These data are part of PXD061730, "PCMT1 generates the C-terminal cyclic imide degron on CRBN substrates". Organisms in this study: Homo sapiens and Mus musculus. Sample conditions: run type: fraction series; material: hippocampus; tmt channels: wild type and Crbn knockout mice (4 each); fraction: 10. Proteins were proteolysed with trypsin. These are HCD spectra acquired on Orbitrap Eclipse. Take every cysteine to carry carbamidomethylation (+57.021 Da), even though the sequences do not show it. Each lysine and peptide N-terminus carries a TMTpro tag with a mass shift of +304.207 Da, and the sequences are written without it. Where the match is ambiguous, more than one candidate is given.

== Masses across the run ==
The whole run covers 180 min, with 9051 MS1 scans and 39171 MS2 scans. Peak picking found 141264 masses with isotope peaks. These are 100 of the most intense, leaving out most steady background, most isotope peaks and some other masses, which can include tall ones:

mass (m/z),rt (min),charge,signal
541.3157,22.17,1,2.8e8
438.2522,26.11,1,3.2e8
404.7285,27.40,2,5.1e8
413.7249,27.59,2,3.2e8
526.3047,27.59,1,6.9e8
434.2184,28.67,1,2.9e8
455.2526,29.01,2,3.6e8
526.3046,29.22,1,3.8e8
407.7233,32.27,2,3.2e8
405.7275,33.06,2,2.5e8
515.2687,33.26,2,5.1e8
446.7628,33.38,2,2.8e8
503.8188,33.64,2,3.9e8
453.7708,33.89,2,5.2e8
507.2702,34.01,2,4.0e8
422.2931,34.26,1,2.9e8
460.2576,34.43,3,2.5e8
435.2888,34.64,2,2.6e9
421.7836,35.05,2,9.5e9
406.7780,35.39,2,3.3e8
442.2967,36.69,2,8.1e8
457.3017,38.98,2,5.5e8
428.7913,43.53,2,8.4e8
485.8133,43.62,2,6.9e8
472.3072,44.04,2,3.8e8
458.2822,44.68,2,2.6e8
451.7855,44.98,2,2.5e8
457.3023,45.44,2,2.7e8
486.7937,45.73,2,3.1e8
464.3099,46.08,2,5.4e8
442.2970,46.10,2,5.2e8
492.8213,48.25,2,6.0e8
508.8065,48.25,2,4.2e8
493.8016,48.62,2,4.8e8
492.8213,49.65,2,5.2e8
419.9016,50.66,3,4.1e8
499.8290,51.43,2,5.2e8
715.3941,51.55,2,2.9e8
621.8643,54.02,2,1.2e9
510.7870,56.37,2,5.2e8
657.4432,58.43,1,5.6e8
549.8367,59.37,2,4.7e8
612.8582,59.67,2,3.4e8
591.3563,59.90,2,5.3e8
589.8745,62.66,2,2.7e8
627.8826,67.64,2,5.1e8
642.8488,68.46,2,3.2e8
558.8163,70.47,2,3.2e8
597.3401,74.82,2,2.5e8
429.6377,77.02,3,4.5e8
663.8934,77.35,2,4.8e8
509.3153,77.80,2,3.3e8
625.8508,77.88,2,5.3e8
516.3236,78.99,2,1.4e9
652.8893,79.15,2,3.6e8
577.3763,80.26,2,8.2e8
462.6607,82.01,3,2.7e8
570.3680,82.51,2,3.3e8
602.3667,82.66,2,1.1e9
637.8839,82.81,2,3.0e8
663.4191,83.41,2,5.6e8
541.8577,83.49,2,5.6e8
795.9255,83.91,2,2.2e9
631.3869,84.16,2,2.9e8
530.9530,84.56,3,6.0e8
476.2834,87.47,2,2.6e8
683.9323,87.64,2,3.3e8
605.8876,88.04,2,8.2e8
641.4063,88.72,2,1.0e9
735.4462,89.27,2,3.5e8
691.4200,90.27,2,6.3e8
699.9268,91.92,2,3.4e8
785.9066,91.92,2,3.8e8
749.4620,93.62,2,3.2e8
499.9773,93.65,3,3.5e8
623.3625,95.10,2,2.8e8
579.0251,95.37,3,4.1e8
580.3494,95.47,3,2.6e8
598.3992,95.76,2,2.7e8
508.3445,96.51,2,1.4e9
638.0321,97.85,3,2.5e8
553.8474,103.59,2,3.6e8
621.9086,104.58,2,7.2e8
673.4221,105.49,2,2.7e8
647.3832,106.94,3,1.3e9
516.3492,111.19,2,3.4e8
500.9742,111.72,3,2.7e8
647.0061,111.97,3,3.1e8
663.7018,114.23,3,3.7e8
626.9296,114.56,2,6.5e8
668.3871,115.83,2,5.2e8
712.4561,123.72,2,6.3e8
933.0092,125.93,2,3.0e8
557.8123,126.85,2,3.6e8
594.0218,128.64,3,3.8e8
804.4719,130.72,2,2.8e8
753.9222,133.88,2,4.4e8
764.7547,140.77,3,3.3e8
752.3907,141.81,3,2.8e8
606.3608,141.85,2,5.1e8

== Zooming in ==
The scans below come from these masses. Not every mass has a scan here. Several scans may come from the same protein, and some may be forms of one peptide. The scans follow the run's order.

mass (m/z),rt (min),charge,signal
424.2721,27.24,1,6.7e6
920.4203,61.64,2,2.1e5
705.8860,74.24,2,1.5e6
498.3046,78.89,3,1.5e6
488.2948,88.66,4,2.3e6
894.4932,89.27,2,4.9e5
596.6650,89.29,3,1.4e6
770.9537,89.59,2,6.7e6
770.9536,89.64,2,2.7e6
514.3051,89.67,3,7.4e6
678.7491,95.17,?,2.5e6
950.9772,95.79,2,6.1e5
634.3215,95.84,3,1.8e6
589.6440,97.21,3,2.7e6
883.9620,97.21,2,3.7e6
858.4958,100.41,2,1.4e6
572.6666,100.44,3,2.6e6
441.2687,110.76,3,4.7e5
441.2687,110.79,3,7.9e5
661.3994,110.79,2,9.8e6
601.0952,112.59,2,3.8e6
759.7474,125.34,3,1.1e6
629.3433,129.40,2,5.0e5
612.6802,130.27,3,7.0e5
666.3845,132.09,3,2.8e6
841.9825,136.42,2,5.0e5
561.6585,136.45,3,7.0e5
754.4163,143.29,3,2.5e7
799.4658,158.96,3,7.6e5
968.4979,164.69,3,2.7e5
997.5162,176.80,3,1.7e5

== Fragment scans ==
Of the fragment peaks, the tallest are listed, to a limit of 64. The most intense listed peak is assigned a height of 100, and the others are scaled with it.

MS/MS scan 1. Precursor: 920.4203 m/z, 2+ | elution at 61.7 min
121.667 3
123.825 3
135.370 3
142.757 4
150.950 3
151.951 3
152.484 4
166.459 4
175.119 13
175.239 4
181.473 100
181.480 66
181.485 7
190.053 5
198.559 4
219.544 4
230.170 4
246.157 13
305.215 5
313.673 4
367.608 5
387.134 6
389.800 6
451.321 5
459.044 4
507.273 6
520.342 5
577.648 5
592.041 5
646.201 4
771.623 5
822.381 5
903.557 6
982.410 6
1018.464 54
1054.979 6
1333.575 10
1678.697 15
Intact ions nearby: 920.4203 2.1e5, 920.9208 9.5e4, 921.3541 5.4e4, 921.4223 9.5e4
Annotation: y1 = 175.119; y2 = 246.157; whole tag = 305.215; internal CPE = 387.134; b2 = 507.273; b5 = 822.381; b6 = 982.410; y9 = 1018.464; y12 = 1333.575
Best hit: SDEADCPEVTGEAR
Posterior probability: 80%
Other candidates: something else, probability 20%

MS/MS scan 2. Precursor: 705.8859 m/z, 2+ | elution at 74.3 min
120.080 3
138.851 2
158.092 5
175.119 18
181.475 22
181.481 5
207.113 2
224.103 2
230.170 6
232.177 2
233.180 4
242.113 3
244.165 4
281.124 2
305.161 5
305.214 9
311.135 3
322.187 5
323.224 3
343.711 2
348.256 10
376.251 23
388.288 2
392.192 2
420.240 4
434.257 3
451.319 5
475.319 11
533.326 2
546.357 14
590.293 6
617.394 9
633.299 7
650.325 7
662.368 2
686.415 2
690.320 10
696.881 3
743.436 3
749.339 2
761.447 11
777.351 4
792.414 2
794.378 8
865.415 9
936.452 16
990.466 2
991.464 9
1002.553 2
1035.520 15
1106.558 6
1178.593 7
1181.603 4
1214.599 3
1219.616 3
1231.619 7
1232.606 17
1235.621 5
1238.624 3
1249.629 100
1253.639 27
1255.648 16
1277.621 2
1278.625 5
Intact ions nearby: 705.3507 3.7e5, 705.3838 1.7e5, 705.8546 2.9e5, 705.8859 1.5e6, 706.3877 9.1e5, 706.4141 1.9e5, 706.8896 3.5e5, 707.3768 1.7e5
Annotation: imm. F = 120.080; y1-NH3 = 158.092; y1 = 175.119; internal SGP-H2O = 224.103; internal SGP = 242.113; y2-NH3 = 305.161; whole tag = 305.214; y2 = 322.187; a1 = 348.256; b1 = 376.251; y3-NH3 = 392.192; b2 = 475.319; b3 = 546.357; b4 = 617.394; y6-NH3 = 633.299; y6 = 650.325; b5-H2O = 686.415; y7-NH3 = 690.320; precursor-H2O++ = 696.881; b6-H2O = 743.436; b6 = 761.447; y8-NH3 = 777.351; y8 = 794.378; y9 = 865.415; y10 = 936.452; b9 = 1002.553; y11 = 1035.520
Best hit: AVAASGPGSSFR
Posterior probability: 99%

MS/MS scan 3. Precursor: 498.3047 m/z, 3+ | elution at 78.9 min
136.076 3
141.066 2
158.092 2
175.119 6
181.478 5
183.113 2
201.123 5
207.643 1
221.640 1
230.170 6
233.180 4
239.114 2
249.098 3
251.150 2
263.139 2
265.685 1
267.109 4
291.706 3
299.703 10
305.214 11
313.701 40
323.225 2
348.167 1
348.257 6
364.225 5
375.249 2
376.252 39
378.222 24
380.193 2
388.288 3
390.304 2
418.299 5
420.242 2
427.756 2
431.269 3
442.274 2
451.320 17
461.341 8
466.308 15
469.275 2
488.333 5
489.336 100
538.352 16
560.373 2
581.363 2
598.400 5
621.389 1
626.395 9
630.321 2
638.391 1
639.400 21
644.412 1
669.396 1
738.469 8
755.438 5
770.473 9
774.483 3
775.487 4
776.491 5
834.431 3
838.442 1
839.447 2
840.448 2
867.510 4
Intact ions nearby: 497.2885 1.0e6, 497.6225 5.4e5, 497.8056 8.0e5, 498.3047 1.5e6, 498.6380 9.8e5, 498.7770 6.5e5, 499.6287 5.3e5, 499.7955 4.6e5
Annotation: internal VT-H2O = 183.113; internal VT = 201.123; internal HE-CO = 239.114; internal HE-H2O = 249.098; internal LH = 251.150; internal HE = 267.109; whole tag = 305.214; b3++ = 313.701; a1 = 348.257; b1 = 376.252; b4++ = 378.222; internal LHE = 380.193; b5++ = 427.756; y1 = 451.320; a2 = 461.341; b6-H2O++ = 469.275; b2 = 489.336; y2 = 538.352; a3 = 598.400; y3-H2O = 621.389; b3 = 626.395; y3 = 639.400; y4 = 738.469; b4 = 755.438; y5 = 867.510
Best hit: ALHEVTSK
Posterior probability: 99%

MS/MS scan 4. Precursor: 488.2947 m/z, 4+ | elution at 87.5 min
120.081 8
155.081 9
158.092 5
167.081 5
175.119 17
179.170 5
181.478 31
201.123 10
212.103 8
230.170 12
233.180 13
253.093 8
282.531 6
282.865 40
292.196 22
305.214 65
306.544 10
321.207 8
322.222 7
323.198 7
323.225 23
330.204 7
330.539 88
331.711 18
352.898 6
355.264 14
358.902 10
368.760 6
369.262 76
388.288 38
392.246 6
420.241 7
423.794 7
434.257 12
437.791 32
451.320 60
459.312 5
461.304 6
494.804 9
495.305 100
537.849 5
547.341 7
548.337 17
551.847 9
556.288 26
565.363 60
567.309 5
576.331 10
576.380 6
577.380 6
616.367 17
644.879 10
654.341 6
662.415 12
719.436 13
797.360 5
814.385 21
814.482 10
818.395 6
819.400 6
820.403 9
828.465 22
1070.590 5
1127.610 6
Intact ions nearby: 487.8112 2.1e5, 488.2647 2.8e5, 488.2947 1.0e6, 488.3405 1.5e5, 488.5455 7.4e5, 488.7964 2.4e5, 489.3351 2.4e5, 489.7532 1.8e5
Annotation: internal GP = 155.081; internal PN = 212.103; internal HD = 253.093; b2+++ = 292.196; whole tag = 305.214; y3-NH3++ = 323.198; b3+++ = 330.539; y3++ = 331.711; b1++ = 369.262; b2++ = 437.791; y1 = 451.320; b3++ = 495.305; y2-NH3 = 548.337; b4++ = 551.847; y2 = 565.363; b5++ = 616.367; b6++ = 644.879; y3 = 662.415; y4 = 719.436
Best hit: KHDLEGPNK
Posterior probability: 99%

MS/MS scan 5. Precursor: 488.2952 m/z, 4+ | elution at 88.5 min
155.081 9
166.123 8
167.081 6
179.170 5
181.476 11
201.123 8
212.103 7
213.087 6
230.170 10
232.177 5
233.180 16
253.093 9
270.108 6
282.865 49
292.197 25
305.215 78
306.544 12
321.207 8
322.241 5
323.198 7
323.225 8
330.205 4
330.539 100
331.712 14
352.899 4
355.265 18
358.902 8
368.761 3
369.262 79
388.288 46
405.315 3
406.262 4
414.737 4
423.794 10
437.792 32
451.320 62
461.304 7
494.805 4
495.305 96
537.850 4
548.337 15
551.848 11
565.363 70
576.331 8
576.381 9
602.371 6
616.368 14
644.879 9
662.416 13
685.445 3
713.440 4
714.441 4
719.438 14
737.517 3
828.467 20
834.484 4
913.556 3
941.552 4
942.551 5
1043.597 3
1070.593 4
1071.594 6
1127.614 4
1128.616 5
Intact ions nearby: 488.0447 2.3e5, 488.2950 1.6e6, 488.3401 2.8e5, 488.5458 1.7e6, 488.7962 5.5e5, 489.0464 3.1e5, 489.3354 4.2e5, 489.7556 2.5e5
Same precursor as scan 4. The peaks in common include that scan's b4++, b5++, b6++, y1, y2, y3, y3++ and y4.
Annotation: internal GP = 155.081; internal PN = 212.103; internal HD = 253.093; b2+++ = 292.197; whole tag = 305.215; y3-NH3++ = 323.198; b3+++ = 330.539; y3++ = 331.712; b1++ = 369.262; b2++ = 437.792; y1 = 451.320; b3++ = 495.305; y2-NH3 = 548.337; b4++ = 551.848; y2 = 565.363; b5++ = 616.368; b6++ = 644.879; y3 = 662.416; y4 = 719.438; b1 = 737.517
Best hit: KHDLEGPNK
Posterior probability: 99%

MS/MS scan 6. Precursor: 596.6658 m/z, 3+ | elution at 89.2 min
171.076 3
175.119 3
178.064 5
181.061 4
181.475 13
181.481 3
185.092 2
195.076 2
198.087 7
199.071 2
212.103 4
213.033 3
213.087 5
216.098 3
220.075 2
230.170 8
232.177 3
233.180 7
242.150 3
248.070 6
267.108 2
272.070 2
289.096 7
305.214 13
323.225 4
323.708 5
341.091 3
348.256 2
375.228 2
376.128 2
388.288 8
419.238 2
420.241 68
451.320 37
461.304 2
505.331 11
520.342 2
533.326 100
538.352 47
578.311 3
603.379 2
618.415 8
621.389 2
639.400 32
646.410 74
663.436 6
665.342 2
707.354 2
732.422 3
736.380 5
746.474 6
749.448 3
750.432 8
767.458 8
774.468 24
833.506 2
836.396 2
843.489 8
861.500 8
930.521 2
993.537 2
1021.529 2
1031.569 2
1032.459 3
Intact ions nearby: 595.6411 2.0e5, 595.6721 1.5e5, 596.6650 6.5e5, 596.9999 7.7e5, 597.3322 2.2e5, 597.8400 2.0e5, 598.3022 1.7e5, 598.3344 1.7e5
Annotation: internal QS-H2O = 198.087; internal QS = 216.098; internal SC-CO = 220.075; internal LQ = 242.150; internal SC = 248.070; internal CQ = 289.096; whole tag = 305.214; y4-H2O++ = 375.228; internal QSC = 376.128; b1 = 420.241; y1 = 451.320; a2 = 505.331; y2-H2O = 520.342; b2 = 533.326; y2 = 538.352; a3 = 618.415; y3-H2O = 621.389; y3 = 639.400; b3 = 646.410; a4 = 746.474; y4-H2O = 749.448; y4-NH3 = 750.432; y4 = 767.458; b4 = 774.468; a5 = 833.506; b5-H2O = 843.489; b5 = 861.500; a6 = 993.537; b6 = 1021.529
Best hit: DILQSCQTSK
Posterior probability: 99%

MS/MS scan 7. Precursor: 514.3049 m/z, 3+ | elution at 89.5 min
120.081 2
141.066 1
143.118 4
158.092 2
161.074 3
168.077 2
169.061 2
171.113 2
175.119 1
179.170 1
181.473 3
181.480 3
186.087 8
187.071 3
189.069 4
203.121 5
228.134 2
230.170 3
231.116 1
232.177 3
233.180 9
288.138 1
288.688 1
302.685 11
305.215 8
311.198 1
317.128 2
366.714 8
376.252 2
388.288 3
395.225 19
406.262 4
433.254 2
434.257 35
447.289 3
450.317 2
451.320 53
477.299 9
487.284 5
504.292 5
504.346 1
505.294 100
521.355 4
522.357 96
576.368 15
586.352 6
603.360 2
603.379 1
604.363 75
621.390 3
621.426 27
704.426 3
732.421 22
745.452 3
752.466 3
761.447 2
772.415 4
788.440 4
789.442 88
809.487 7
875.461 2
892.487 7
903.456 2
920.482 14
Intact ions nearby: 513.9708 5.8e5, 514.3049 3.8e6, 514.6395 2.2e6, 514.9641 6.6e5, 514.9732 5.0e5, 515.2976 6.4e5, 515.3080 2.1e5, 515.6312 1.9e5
Annotation: internal AV-CO = 143.118; internal QG-CO = 158.092; internal GM-CO = 161.074; internal AV = 171.113; internal QG = 186.087; internal GM = 189.069; internal MV-CO = 203.121; internal VQ = 228.134; internal MV = 231.116; internal GMV = 288.138; whole tag = 305.215; internal QGM = 317.128; a1 = 406.262; b1 = 434.257; y1 = 451.320; a2 = 477.299; b2-H2O = 487.284; y2-H2O = 504.346; b2 = 505.294; y2 = 522.357; a3 = 576.368; b3-H2O = 586.352; b3 = 604.363; y3 = 621.426; a4 = 704.426; b4 = 732.421; y4 = 752.466; a5 = 761.447; b5-NH3 = 772.415; b5 = 789.442; y5 = 809.487; a6 = 892.487; b6-NH3 = 903.456; b6 = 920.482
Best hit: EAVQGMVAK
Posterior probability: 99%

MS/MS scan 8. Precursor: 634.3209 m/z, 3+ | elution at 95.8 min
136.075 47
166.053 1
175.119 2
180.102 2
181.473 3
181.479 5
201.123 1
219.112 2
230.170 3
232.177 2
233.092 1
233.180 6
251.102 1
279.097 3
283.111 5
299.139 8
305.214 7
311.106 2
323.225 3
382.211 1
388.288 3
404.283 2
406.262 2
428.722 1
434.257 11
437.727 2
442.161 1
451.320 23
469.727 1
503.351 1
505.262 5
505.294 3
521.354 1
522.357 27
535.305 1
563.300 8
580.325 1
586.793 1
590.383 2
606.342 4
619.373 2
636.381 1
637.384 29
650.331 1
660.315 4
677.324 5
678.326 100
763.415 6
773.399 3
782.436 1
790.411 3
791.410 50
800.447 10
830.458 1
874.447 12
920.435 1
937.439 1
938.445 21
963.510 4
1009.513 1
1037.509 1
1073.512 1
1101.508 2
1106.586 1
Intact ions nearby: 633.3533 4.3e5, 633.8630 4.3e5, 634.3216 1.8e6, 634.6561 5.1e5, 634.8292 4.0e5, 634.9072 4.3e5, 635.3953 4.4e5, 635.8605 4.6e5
Annotation: imm. Y = 136.075; internal YD-CO = 251.102; internal YD = 279.097; internal M(ox)Y-CO = 283.111; whole tag = 305.214; internal M(ox)Y = 311.106; a1 = 406.262; b1 = 434.257; internal YYD = 442.161; y1 = 451.320; y2 = 522.357; a2 = 535.305; b2 = 563.300; y3-H2O = 619.373; y3 = 637.384; a3 = 650.331; b3-H2O = 660.315; b3 = 678.326; a4 = 763.415; b4-H2O = 773.399; y4-H2O = 782.436; b4 = 791.410; y4 = 800.447; b5-CH4SO = 874.447; b5-H2O = 920.435; b5 = 938.445; y5 = 963.510; b6-CH4SO = 1037.509; a6 = 1073.512; b6 = 1101.508
Best hit: EEDIM(ox)YYDAK
Posterior probability: 99%

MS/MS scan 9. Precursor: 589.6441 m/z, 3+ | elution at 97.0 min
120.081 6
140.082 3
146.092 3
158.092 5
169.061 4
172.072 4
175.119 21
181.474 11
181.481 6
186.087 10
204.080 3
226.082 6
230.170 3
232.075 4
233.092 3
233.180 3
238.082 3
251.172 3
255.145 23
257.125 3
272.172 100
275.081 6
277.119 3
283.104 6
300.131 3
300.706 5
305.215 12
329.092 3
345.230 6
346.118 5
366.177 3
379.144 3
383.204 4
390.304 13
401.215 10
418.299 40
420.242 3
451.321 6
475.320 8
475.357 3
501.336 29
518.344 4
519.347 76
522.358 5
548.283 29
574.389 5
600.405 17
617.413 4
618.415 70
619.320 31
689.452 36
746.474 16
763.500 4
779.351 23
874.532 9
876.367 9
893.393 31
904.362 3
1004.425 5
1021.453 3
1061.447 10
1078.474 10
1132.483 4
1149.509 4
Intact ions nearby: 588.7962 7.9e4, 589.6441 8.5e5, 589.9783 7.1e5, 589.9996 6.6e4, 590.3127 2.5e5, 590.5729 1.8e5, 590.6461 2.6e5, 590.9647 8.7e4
Annotation: imm. F = 120.081; y1-NH3 = 158.092; y1 = 175.119; internal GQ = 186.087; internal CA-CO = 204.080; internal CA = 232.075; y2-NH3 = 255.145; internal AGQ = 257.125; y2 = 272.172; internal NC = 275.081; internal FE = 277.119; internal GQN = 300.131; whole tag = 305.215; internal NCA = 346.118; internal CAF = 379.144; y3-H2O = 383.204; a1 = 390.304; y3 = 401.215; b1 = 418.299; b2-H2O = 501.336; b2 = 519.347; y4 = 548.283; b3-H2O = 600.405; b3 = 618.415; y5 = 619.320; b4 = 689.452; b5 = 746.474; y6 = 779.351; b6 = 874.532; y7-NH3 = 876.367; y7 = 893.393; y8-NH3 = 1004.425; y8 = 1021.453; y9-NH3 = 1061.447; y9 = 1078.474; y10-NH3 = 1132.483; y10 = 1149.509
Best hit: ITVAGQNCAFEPR
Posterior probability: 99%

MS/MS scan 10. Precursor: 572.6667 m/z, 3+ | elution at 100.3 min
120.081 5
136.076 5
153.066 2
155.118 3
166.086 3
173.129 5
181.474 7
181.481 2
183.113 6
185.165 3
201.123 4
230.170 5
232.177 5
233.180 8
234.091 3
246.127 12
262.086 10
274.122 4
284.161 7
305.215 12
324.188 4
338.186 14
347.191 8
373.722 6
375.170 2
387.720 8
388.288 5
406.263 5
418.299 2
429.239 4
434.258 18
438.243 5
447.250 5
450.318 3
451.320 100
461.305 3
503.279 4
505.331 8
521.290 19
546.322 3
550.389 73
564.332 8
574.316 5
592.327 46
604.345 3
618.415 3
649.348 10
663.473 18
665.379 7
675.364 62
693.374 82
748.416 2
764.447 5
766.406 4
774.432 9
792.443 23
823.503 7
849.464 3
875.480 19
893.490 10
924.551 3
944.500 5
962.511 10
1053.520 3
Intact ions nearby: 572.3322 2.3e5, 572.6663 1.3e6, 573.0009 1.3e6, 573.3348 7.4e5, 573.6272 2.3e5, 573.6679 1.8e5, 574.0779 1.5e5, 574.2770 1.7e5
Annotation: internal TV-CO = 173.129; internal TV-H2O = 183.113; internal TV = 201.123; internal TC-CO = 234.091; internal CL-CO = 246.127; internal TC = 262.086; internal CL = 274.122; whole tag = 305.215; internal TCL = 375.170; a1 = 406.263; b1 = 434.258; y1 = 451.320; b2-H2O = 503.279; b2 = 521.290; y2 = 550.389; a3 = 564.332; b3-H2O = 574.316; b3 = 592.327; y3 = 663.473; a4 = 665.379; b4-H2O = 675.364; b4 = 693.374; a5 = 764.447; b5-H2O = 774.432; b5 = 792.443; y4 = 823.503; b6-H2O = 875.480; b6 = 893.490; y5 = 924.551; b7 = 1053.520
Best hit: ESATVTCLVK
Posterior probability: 99%

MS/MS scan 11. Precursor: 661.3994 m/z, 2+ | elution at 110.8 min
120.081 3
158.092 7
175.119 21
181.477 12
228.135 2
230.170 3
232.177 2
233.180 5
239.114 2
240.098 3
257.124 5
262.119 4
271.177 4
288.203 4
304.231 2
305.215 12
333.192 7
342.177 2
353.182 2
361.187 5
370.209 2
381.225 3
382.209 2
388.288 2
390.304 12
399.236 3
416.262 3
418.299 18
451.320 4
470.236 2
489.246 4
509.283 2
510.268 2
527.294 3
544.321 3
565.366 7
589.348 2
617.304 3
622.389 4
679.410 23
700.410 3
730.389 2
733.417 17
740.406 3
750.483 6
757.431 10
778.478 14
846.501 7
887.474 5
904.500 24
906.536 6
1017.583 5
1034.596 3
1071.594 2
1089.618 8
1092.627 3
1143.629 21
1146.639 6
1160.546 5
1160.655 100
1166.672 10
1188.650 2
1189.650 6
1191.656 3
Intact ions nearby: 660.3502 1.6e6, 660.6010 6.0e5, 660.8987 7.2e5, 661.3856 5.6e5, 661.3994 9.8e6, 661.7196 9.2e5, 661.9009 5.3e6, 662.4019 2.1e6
Annotation: imm. F = 120.081; y1-NH3 = 158.092; y1 = 175.119; internal FGG = 262.119; y2-NH3 = 271.177; y2 = 288.203; whole tag = 305.215; internal GGVQ = 342.177; internal FGGV = 361.187; internal QQL = 370.209; a1 = 390.304; y3-NH3 = 399.236; y3 = 416.262; b1 = 418.299; y4-NH3 = 527.294; y4 = 544.321; b2 = 565.366; b3 = 622.389; b4 = 679.410; y6 = 700.410; y7-NH3 = 740.406; a5 = 750.483; y7 = 757.431; b5 = 778.478; y8-NH3 = 887.474; y8 = 904.500; b6 = 906.536; b7 = 1034.596
Best hit: IFGGVQQLR
Posterior probability: 99%

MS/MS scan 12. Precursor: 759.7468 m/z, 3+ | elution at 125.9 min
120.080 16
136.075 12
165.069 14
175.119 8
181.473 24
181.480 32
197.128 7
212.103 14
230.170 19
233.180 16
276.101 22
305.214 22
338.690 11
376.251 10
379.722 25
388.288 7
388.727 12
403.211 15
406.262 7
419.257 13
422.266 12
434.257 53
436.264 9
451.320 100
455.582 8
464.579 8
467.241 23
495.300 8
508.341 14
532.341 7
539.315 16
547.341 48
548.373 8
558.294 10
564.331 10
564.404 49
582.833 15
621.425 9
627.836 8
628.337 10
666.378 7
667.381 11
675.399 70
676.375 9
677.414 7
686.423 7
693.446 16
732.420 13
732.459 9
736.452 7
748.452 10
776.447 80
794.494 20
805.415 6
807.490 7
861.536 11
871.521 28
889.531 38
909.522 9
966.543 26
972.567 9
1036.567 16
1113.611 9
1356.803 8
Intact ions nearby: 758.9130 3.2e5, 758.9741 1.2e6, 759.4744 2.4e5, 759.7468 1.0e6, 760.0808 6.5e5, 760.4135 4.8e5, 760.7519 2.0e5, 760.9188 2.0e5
Annotation: imm. F = 120.080; internal M(ox)Q = 276.101; whole tag = 305.214; a1 = 406.262; b1 = 434.257; y1 = 451.320; b2 = 547.341; y2 = 564.404; b3 = 675.399; y3 = 693.446; a4 = 748.452; b4 = 776.447; y4 = 794.494; a5 = 861.536; b5-H2O = 871.521; b5 = 889.531; y5 = 909.522; y6 = 966.543; b6-CH4SO = 972.567; b6 = 1036.567; y7 = 1113.611
Best hit: EIQTIM(ox)QFGDTEIK
Posterior probability: 60%
Other candidates: EIQTLM(ox)QFGDTEIK, probability 35%

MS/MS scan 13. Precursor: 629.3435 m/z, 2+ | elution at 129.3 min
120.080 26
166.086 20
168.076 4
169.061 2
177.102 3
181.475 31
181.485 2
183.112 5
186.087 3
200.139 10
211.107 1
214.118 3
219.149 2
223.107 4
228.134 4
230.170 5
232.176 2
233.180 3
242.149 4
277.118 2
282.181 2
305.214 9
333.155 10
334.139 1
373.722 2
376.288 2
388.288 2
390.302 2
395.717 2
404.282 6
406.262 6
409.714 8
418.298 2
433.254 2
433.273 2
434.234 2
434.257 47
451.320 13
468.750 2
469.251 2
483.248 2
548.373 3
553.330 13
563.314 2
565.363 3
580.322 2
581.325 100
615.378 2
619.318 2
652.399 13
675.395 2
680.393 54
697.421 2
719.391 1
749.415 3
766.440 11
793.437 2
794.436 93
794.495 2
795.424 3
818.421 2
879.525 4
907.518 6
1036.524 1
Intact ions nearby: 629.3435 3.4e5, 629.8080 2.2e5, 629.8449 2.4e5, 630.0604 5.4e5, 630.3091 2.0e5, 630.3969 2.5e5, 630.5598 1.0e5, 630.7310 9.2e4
Annotation: imm. F = 120.080; y1 = 166.086; internal QG = 186.087; internal NL-CO = 200.139; internal VN = 214.118; y2 = 223.107; internal NL = 228.134; internal LQ = 242.149; whole tag = 305.214; y3-H2O = 333.155; y3-NH3 = 334.139; a1 = 406.262; b1 = 434.257; a2 = 553.330; b2-H2O = 563.314; b2 = 581.325; a3 = 652.399; b3 = 680.393; a4 = 766.440; b4 = 794.436; a5 = 879.525; b5 = 907.518
Best hit: EFVNLQGF
Posterior probability: 99%

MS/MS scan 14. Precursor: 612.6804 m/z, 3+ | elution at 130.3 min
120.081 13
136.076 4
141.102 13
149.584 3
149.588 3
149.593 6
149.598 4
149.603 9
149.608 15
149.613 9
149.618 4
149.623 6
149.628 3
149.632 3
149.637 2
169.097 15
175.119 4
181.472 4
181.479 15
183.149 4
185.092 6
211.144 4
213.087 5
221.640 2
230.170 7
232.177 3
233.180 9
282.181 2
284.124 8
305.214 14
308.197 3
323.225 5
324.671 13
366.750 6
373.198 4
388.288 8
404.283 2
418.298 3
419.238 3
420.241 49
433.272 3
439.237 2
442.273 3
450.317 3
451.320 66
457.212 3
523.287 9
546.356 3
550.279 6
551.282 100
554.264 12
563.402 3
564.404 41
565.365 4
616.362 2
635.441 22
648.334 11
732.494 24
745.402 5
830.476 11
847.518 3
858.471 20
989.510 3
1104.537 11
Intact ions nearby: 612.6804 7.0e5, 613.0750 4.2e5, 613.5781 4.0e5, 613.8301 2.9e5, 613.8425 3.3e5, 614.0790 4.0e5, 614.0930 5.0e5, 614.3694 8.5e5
Annotation: internal PA-CO = 141.102; internal PA = 169.097; internal PL-CO = 183.149; internal DP-CO = 185.092; internal PL = 211.144; internal DP = 213.087; internal PAL = 282.181; internal DPA = 284.124; whole tag = 305.214; internal PPL = 308.197; y4++ = 366.750; b1 = 420.241; internal MPPL = 439.237; y1 = 451.320; internal PLMD = 457.212; a2 = 523.287; b2 = 551.282; internal PPLMD = 554.264; y2 = 564.404; y3 = 635.441; b3 = 648.334; y4 = 732.494; a5 = 830.476; y5 = 847.518; b5 = 858.471; b6 = 989.510; b7 = 1104.537
Best hit: DMPPLMDPALK
Posterior probability: 99%

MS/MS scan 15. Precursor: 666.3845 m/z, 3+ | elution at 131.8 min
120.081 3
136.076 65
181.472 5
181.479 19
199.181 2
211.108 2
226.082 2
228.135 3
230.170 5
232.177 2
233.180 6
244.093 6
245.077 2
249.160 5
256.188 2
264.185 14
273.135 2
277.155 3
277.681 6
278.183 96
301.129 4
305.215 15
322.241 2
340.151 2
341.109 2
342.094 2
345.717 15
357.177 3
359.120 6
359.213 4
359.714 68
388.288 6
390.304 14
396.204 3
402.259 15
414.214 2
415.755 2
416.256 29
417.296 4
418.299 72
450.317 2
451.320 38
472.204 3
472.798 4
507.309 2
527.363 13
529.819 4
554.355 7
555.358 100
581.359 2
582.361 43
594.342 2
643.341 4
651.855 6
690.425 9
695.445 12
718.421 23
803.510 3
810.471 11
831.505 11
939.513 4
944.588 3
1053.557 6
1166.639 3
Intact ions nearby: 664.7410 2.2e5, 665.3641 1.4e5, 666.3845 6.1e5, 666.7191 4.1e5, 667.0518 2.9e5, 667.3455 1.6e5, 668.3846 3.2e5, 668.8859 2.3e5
Annotation: imm. Y = 136.076; internal NE-H2O = 226.082; internal LN = 228.135; internal NE = 244.093; internal ED = 245.077; internal YL-CO = 249.160; internal HY-CO = 273.135; internal YL = 277.155; b2++ = 278.183; internal HY = 301.129; whole tag = 305.215; internal NED-H2O = 341.109; internal LNE = 357.177; internal NED = 359.120; b3++ = 359.714; a1 = 390.304; internal HYL = 414.214; b4++ = 416.256; b1 = 418.299; y1 = 451.320; internal LNED = 472.204; b5++ = 472.798; a2 = 527.363; b6++ = 529.819; b2 = 555.358; y2 = 582.361; b7++ = 594.342; b8-NH3++ = 643.341; b8++ = 651.855; a3 = 690.425; y3 = 695.445; b3 = 718.421; a4 = 803.510; y4 = 810.471; b4 = 831.505; y5 = 939.513; b5 = 944.588; y6 = 1053.557; y7 = 1166.639
Best hit: IHYLLNEDIMK
Posterior probability: 99%

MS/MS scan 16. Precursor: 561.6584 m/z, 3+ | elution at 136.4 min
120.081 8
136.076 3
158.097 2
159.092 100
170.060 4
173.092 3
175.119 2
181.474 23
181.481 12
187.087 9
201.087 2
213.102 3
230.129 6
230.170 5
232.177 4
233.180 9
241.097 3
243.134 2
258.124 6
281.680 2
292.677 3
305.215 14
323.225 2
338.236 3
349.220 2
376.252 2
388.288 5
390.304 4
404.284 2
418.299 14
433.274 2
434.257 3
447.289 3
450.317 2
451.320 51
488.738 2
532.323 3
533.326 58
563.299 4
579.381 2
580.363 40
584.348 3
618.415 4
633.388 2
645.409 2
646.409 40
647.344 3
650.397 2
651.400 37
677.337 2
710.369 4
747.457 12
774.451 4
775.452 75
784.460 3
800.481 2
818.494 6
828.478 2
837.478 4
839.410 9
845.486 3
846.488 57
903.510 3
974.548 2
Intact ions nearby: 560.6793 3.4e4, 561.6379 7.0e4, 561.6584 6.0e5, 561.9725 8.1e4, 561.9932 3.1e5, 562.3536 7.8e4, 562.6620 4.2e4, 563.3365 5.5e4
Annotation: imm. W = 159.092; internal EA-CO = 173.092; internal EA = 201.087; internal AW-CO = 230.129; internal LE = 243.134; internal AW = 258.124; y2-H2O++ = 281.680; whole tag = 305.215; a1 = 390.304; b1 = 418.299; y1 = 451.320; b2 = 533.326; y2 = 580.363; a3 = 618.415; y3-H2O = 633.388; b3 = 646.409; y3 = 651.400; a4 = 747.457; b4 = 775.452; a5 = 818.494; b5-H2O = 828.478; y4 = 837.478; b5 = 846.488
Best hit: LDLEAWAEK
Posterior probability: 99%

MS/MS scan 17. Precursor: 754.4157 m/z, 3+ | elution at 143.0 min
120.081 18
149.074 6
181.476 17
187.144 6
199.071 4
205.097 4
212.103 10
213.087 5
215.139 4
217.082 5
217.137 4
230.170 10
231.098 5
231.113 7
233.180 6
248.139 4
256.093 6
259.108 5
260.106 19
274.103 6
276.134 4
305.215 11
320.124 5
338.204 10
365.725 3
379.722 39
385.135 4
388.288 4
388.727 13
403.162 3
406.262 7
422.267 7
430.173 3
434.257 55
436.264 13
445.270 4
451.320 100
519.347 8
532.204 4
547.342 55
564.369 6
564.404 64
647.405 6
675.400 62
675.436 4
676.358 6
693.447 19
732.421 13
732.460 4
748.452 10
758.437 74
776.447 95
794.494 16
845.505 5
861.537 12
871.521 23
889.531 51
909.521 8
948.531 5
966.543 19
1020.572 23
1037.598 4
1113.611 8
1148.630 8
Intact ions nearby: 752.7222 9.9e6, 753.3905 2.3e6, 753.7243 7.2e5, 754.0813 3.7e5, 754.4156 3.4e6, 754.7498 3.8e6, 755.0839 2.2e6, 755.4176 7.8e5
Annotation: imm. F = 120.081; internal TI-CO = 187.144; internal DT-H2O = 199.071; internal FG = 205.097; internal TE-H2O = 213.087; internal TI = 215.139; internal DT = 217.082; internal TE = 231.098; internal QF-CO = 248.139; internal GDT-H2O = 256.093; internal MQ = 260.106; internal GDT = 274.103; internal QF = 276.134; whole tag = 305.215; internal FGD = 320.124; a1 = 406.262; b1 = 434.257; y1 = 451.320; a2 = 519.347; b2 = 547.342; y2 = 564.404; a3 = 647.405; b3 = 675.400; y3-H2O = 675.436; y3 = 693.447; a4 = 748.452; b4-H2O = 758.437; b4 = 776.447; y4 = 794.494; a5 = 861.537; b5-H2O = 871.521; b5 = 889.531; y5 = 909.521; y6-H2O = 948.531; y6 = 966.543; b6 = 1020.572; y7 = 1113.611; b7 = 1148.630
Best hit: EIQTIMQFGDTEIK
Posterior probability: 60%
Other candidates: EIQTLMQFGDTEIK, probability 35%

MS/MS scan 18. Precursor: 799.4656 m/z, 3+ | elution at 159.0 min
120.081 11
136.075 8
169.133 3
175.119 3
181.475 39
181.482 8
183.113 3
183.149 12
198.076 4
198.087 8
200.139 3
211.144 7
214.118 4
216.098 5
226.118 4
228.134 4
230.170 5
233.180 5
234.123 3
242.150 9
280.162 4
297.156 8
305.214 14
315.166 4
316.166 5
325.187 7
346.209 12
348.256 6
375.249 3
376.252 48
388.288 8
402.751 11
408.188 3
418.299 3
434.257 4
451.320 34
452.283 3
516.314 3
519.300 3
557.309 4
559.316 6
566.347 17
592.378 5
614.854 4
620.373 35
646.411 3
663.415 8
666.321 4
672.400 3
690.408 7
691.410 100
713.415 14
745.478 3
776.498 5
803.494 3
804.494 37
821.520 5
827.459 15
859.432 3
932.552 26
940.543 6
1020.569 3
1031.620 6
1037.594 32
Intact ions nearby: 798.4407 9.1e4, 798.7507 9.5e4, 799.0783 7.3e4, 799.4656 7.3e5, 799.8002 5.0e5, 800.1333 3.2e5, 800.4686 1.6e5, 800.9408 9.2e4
Annotation: imm. F = 120.081; internal LP-CO = 183.149; internal NT-H2O = 198.087; internal QV-CO = 200.139; internal LP = 211.144; internal VN = 214.118; internal NT = 216.098; internal QV = 228.134; internal LQ = 242.150; internal VNT-H2O = 297.156; whole tag = 305.214; internal VNT = 315.166; internal PFA = 316.166; internal PLN = 325.187; a1 = 348.256; b1 = 376.252; y1 = 451.320; y6++ = 519.300; internal PFALQ = 557.309; y2 = 566.347; a3 = 592.378; b3 = 620.373; a4 = 663.415; b4 = 691.410; y3 = 713.415; a5 = 776.498; b5 = 804.494; y4 = 827.459; b6 = 932.552; y5 = 940.543; y6-NH3 = 1020.569; b7 = 1031.620; y6 = 1037.594
Best hit: APFALQVNTLPLNFDK
Posterior probability: 99%

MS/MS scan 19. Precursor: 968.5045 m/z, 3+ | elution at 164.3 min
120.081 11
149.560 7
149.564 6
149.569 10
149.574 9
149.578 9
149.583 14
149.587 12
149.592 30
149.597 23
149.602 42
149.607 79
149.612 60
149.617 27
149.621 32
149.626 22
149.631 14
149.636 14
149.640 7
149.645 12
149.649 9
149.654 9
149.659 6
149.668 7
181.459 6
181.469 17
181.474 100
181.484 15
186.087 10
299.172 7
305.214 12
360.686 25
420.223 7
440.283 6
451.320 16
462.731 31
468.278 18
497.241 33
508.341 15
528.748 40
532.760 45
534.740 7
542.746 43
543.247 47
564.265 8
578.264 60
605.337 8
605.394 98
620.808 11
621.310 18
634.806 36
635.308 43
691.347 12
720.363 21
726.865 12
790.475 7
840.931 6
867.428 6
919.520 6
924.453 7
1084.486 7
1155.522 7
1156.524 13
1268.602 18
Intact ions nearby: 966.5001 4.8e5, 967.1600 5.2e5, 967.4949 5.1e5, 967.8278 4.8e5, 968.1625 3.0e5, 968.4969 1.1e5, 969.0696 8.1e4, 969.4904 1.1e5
Annotation: imm. F = 120.081; internal LAN = 299.172; whole tag = 305.214; b3++ = 360.686; a1 = 440.283; y1 = 451.320; b5++ = 462.731; b1 = 468.278; y2 = 508.341; b6++ = 542.746; b6++ iso1 = 543.247; b7++ = 578.264; b2 = 605.337; y3 = 605.394; b8++ = 634.806; b8++ iso1 = 635.308; b9++ = 691.347; b3 = 720.363; b10++ = 726.865; y5 = 790.475; b4 = 867.428; y6 = 919.520; b5 = 924.453; b6 = 1084.486; b7 = 1155.522; b8 = 1268.602
Best hit: YHDFGCALLANLFASEGQPGK
Posterior probability: 99%

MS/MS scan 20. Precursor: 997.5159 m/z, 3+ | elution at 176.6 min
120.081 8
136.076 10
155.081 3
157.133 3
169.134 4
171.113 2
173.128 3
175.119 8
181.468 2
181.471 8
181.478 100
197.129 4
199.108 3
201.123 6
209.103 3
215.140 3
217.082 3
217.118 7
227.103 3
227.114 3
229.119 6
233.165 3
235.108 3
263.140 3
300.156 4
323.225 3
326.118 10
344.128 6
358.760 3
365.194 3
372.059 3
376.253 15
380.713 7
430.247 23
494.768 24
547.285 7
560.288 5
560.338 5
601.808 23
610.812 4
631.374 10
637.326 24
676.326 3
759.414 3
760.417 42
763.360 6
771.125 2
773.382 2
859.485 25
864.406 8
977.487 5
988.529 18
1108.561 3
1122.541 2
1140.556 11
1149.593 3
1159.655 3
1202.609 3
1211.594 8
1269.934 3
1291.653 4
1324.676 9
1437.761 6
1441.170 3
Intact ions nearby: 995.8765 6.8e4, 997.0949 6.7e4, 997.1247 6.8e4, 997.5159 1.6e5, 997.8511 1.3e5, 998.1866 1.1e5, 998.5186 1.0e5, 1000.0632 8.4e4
Annotation: imm. Y = 136.076; y2-H2O = 199.108; y2 = 217.118; internal AEV = 300.156; b1 = 376.253; y5 = 547.285; b3 = 560.338; b4 = 631.374; y6 = 676.326; b5 = 760.417; y7 = 763.360; b6 = 859.485; y8 = 864.406; y9 = 977.487; b7 = 988.529; y10-H2O = 1122.541; y10 = 1140.556; b9-H2O = 1202.609; y11 = 1211.594; b10 = 1291.653; y12 = 1324.676; y13 = 1437.761
Best hit: APSAEVEMTAYVLLAYLTSESSRPT
Posterior probability: 99%

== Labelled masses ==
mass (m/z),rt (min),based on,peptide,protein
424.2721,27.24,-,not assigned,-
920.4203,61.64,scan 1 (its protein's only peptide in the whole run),SDEADCPEVTGEAR (uncertain),"Integral membrane protein DGCR2/IDD (E9Q548), if the peptide is right (rests on one peptide)"
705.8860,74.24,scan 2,AVAASGPGSSFR,Pzp
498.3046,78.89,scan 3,ALHEVTSK,Pkp4
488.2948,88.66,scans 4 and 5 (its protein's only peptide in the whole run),KHDLEGPNK,Sptb (rests on one peptide)
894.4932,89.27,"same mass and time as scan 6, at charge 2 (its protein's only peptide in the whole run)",DILQSCQTSK,Minpp1 (rests on one peptide)
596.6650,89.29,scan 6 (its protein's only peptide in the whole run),DILQSCQTSK,Minpp1 (rests on one peptide)
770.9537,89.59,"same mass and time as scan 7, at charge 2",EAVQGMVAK,Cacna2d2
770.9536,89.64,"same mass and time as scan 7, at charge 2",EAVQGMVAK,Cacna2d2
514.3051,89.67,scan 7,EAVQGMVAK,Cacna2d2
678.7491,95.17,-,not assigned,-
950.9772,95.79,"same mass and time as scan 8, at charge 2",EEDIM(ox)YYDAK,Cacna2d2
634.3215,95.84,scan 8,EEDIM(ox)YYDAK,Cacna2d2
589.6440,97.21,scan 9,ITVAGQNCAFEPR,Plxnb2
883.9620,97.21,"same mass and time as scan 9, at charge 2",ITVAGQNCAFEPR,Plxnb2
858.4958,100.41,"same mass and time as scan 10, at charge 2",ESATVTCLVK,Ighm
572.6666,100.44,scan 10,ESATVTCLVK,Ighm
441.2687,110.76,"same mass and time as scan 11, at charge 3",IFGGVQQLR,Cacna2d2
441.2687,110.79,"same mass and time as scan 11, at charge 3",IFGGVQQLR,Cacna2d2
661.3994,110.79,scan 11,IFGGVQQLR,Cacna2d2
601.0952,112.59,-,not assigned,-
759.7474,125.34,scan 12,EIQTIM(ox)QFGDTEIK (I or L uncertain),Hspa12a
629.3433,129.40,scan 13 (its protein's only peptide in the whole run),EFVNLQGF,Fbxl16 (rests on one peptide)
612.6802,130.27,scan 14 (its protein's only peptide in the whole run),DMPPLMDPALK,Gstt3 (rests on one peptide)
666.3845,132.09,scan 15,IHYLLNEDIMK,Pzp
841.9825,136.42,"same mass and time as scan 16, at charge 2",LDLEAWAEK,Cacna2d2
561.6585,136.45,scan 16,LDLEAWAEK,Cacna2d2
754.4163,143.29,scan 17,EIQTIMQFGDTEIK (I or L uncertain),Hspa12a
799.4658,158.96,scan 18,APFALQVNTLPLNFDK,Pzp
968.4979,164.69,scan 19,YHDFGCALLANLFASEGQPGK,Ester hydrolase C11orf54 homolog (Q91V76)
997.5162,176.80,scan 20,APSAEVEMTAYVLLAYLTSESSRPT,Pzp

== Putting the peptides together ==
- Scans 2, 15, 18 and 20: 4 peptides of Pregnancy zone protein (Pzp, Q61838). These scans cover residues 477-487, 707-718, 1214-1238 and 1358-1373 of its 1495 residues.
- Scans 7, 8, 11 and 16: 4 peptides of Voltage-dependent calcium channel subunit alpha-2/delta-2 (Cacna2d2, Q6PHS9). These scans cover residues 90-98, 159-168, 361-369 and 849-857 of its 1154 residues.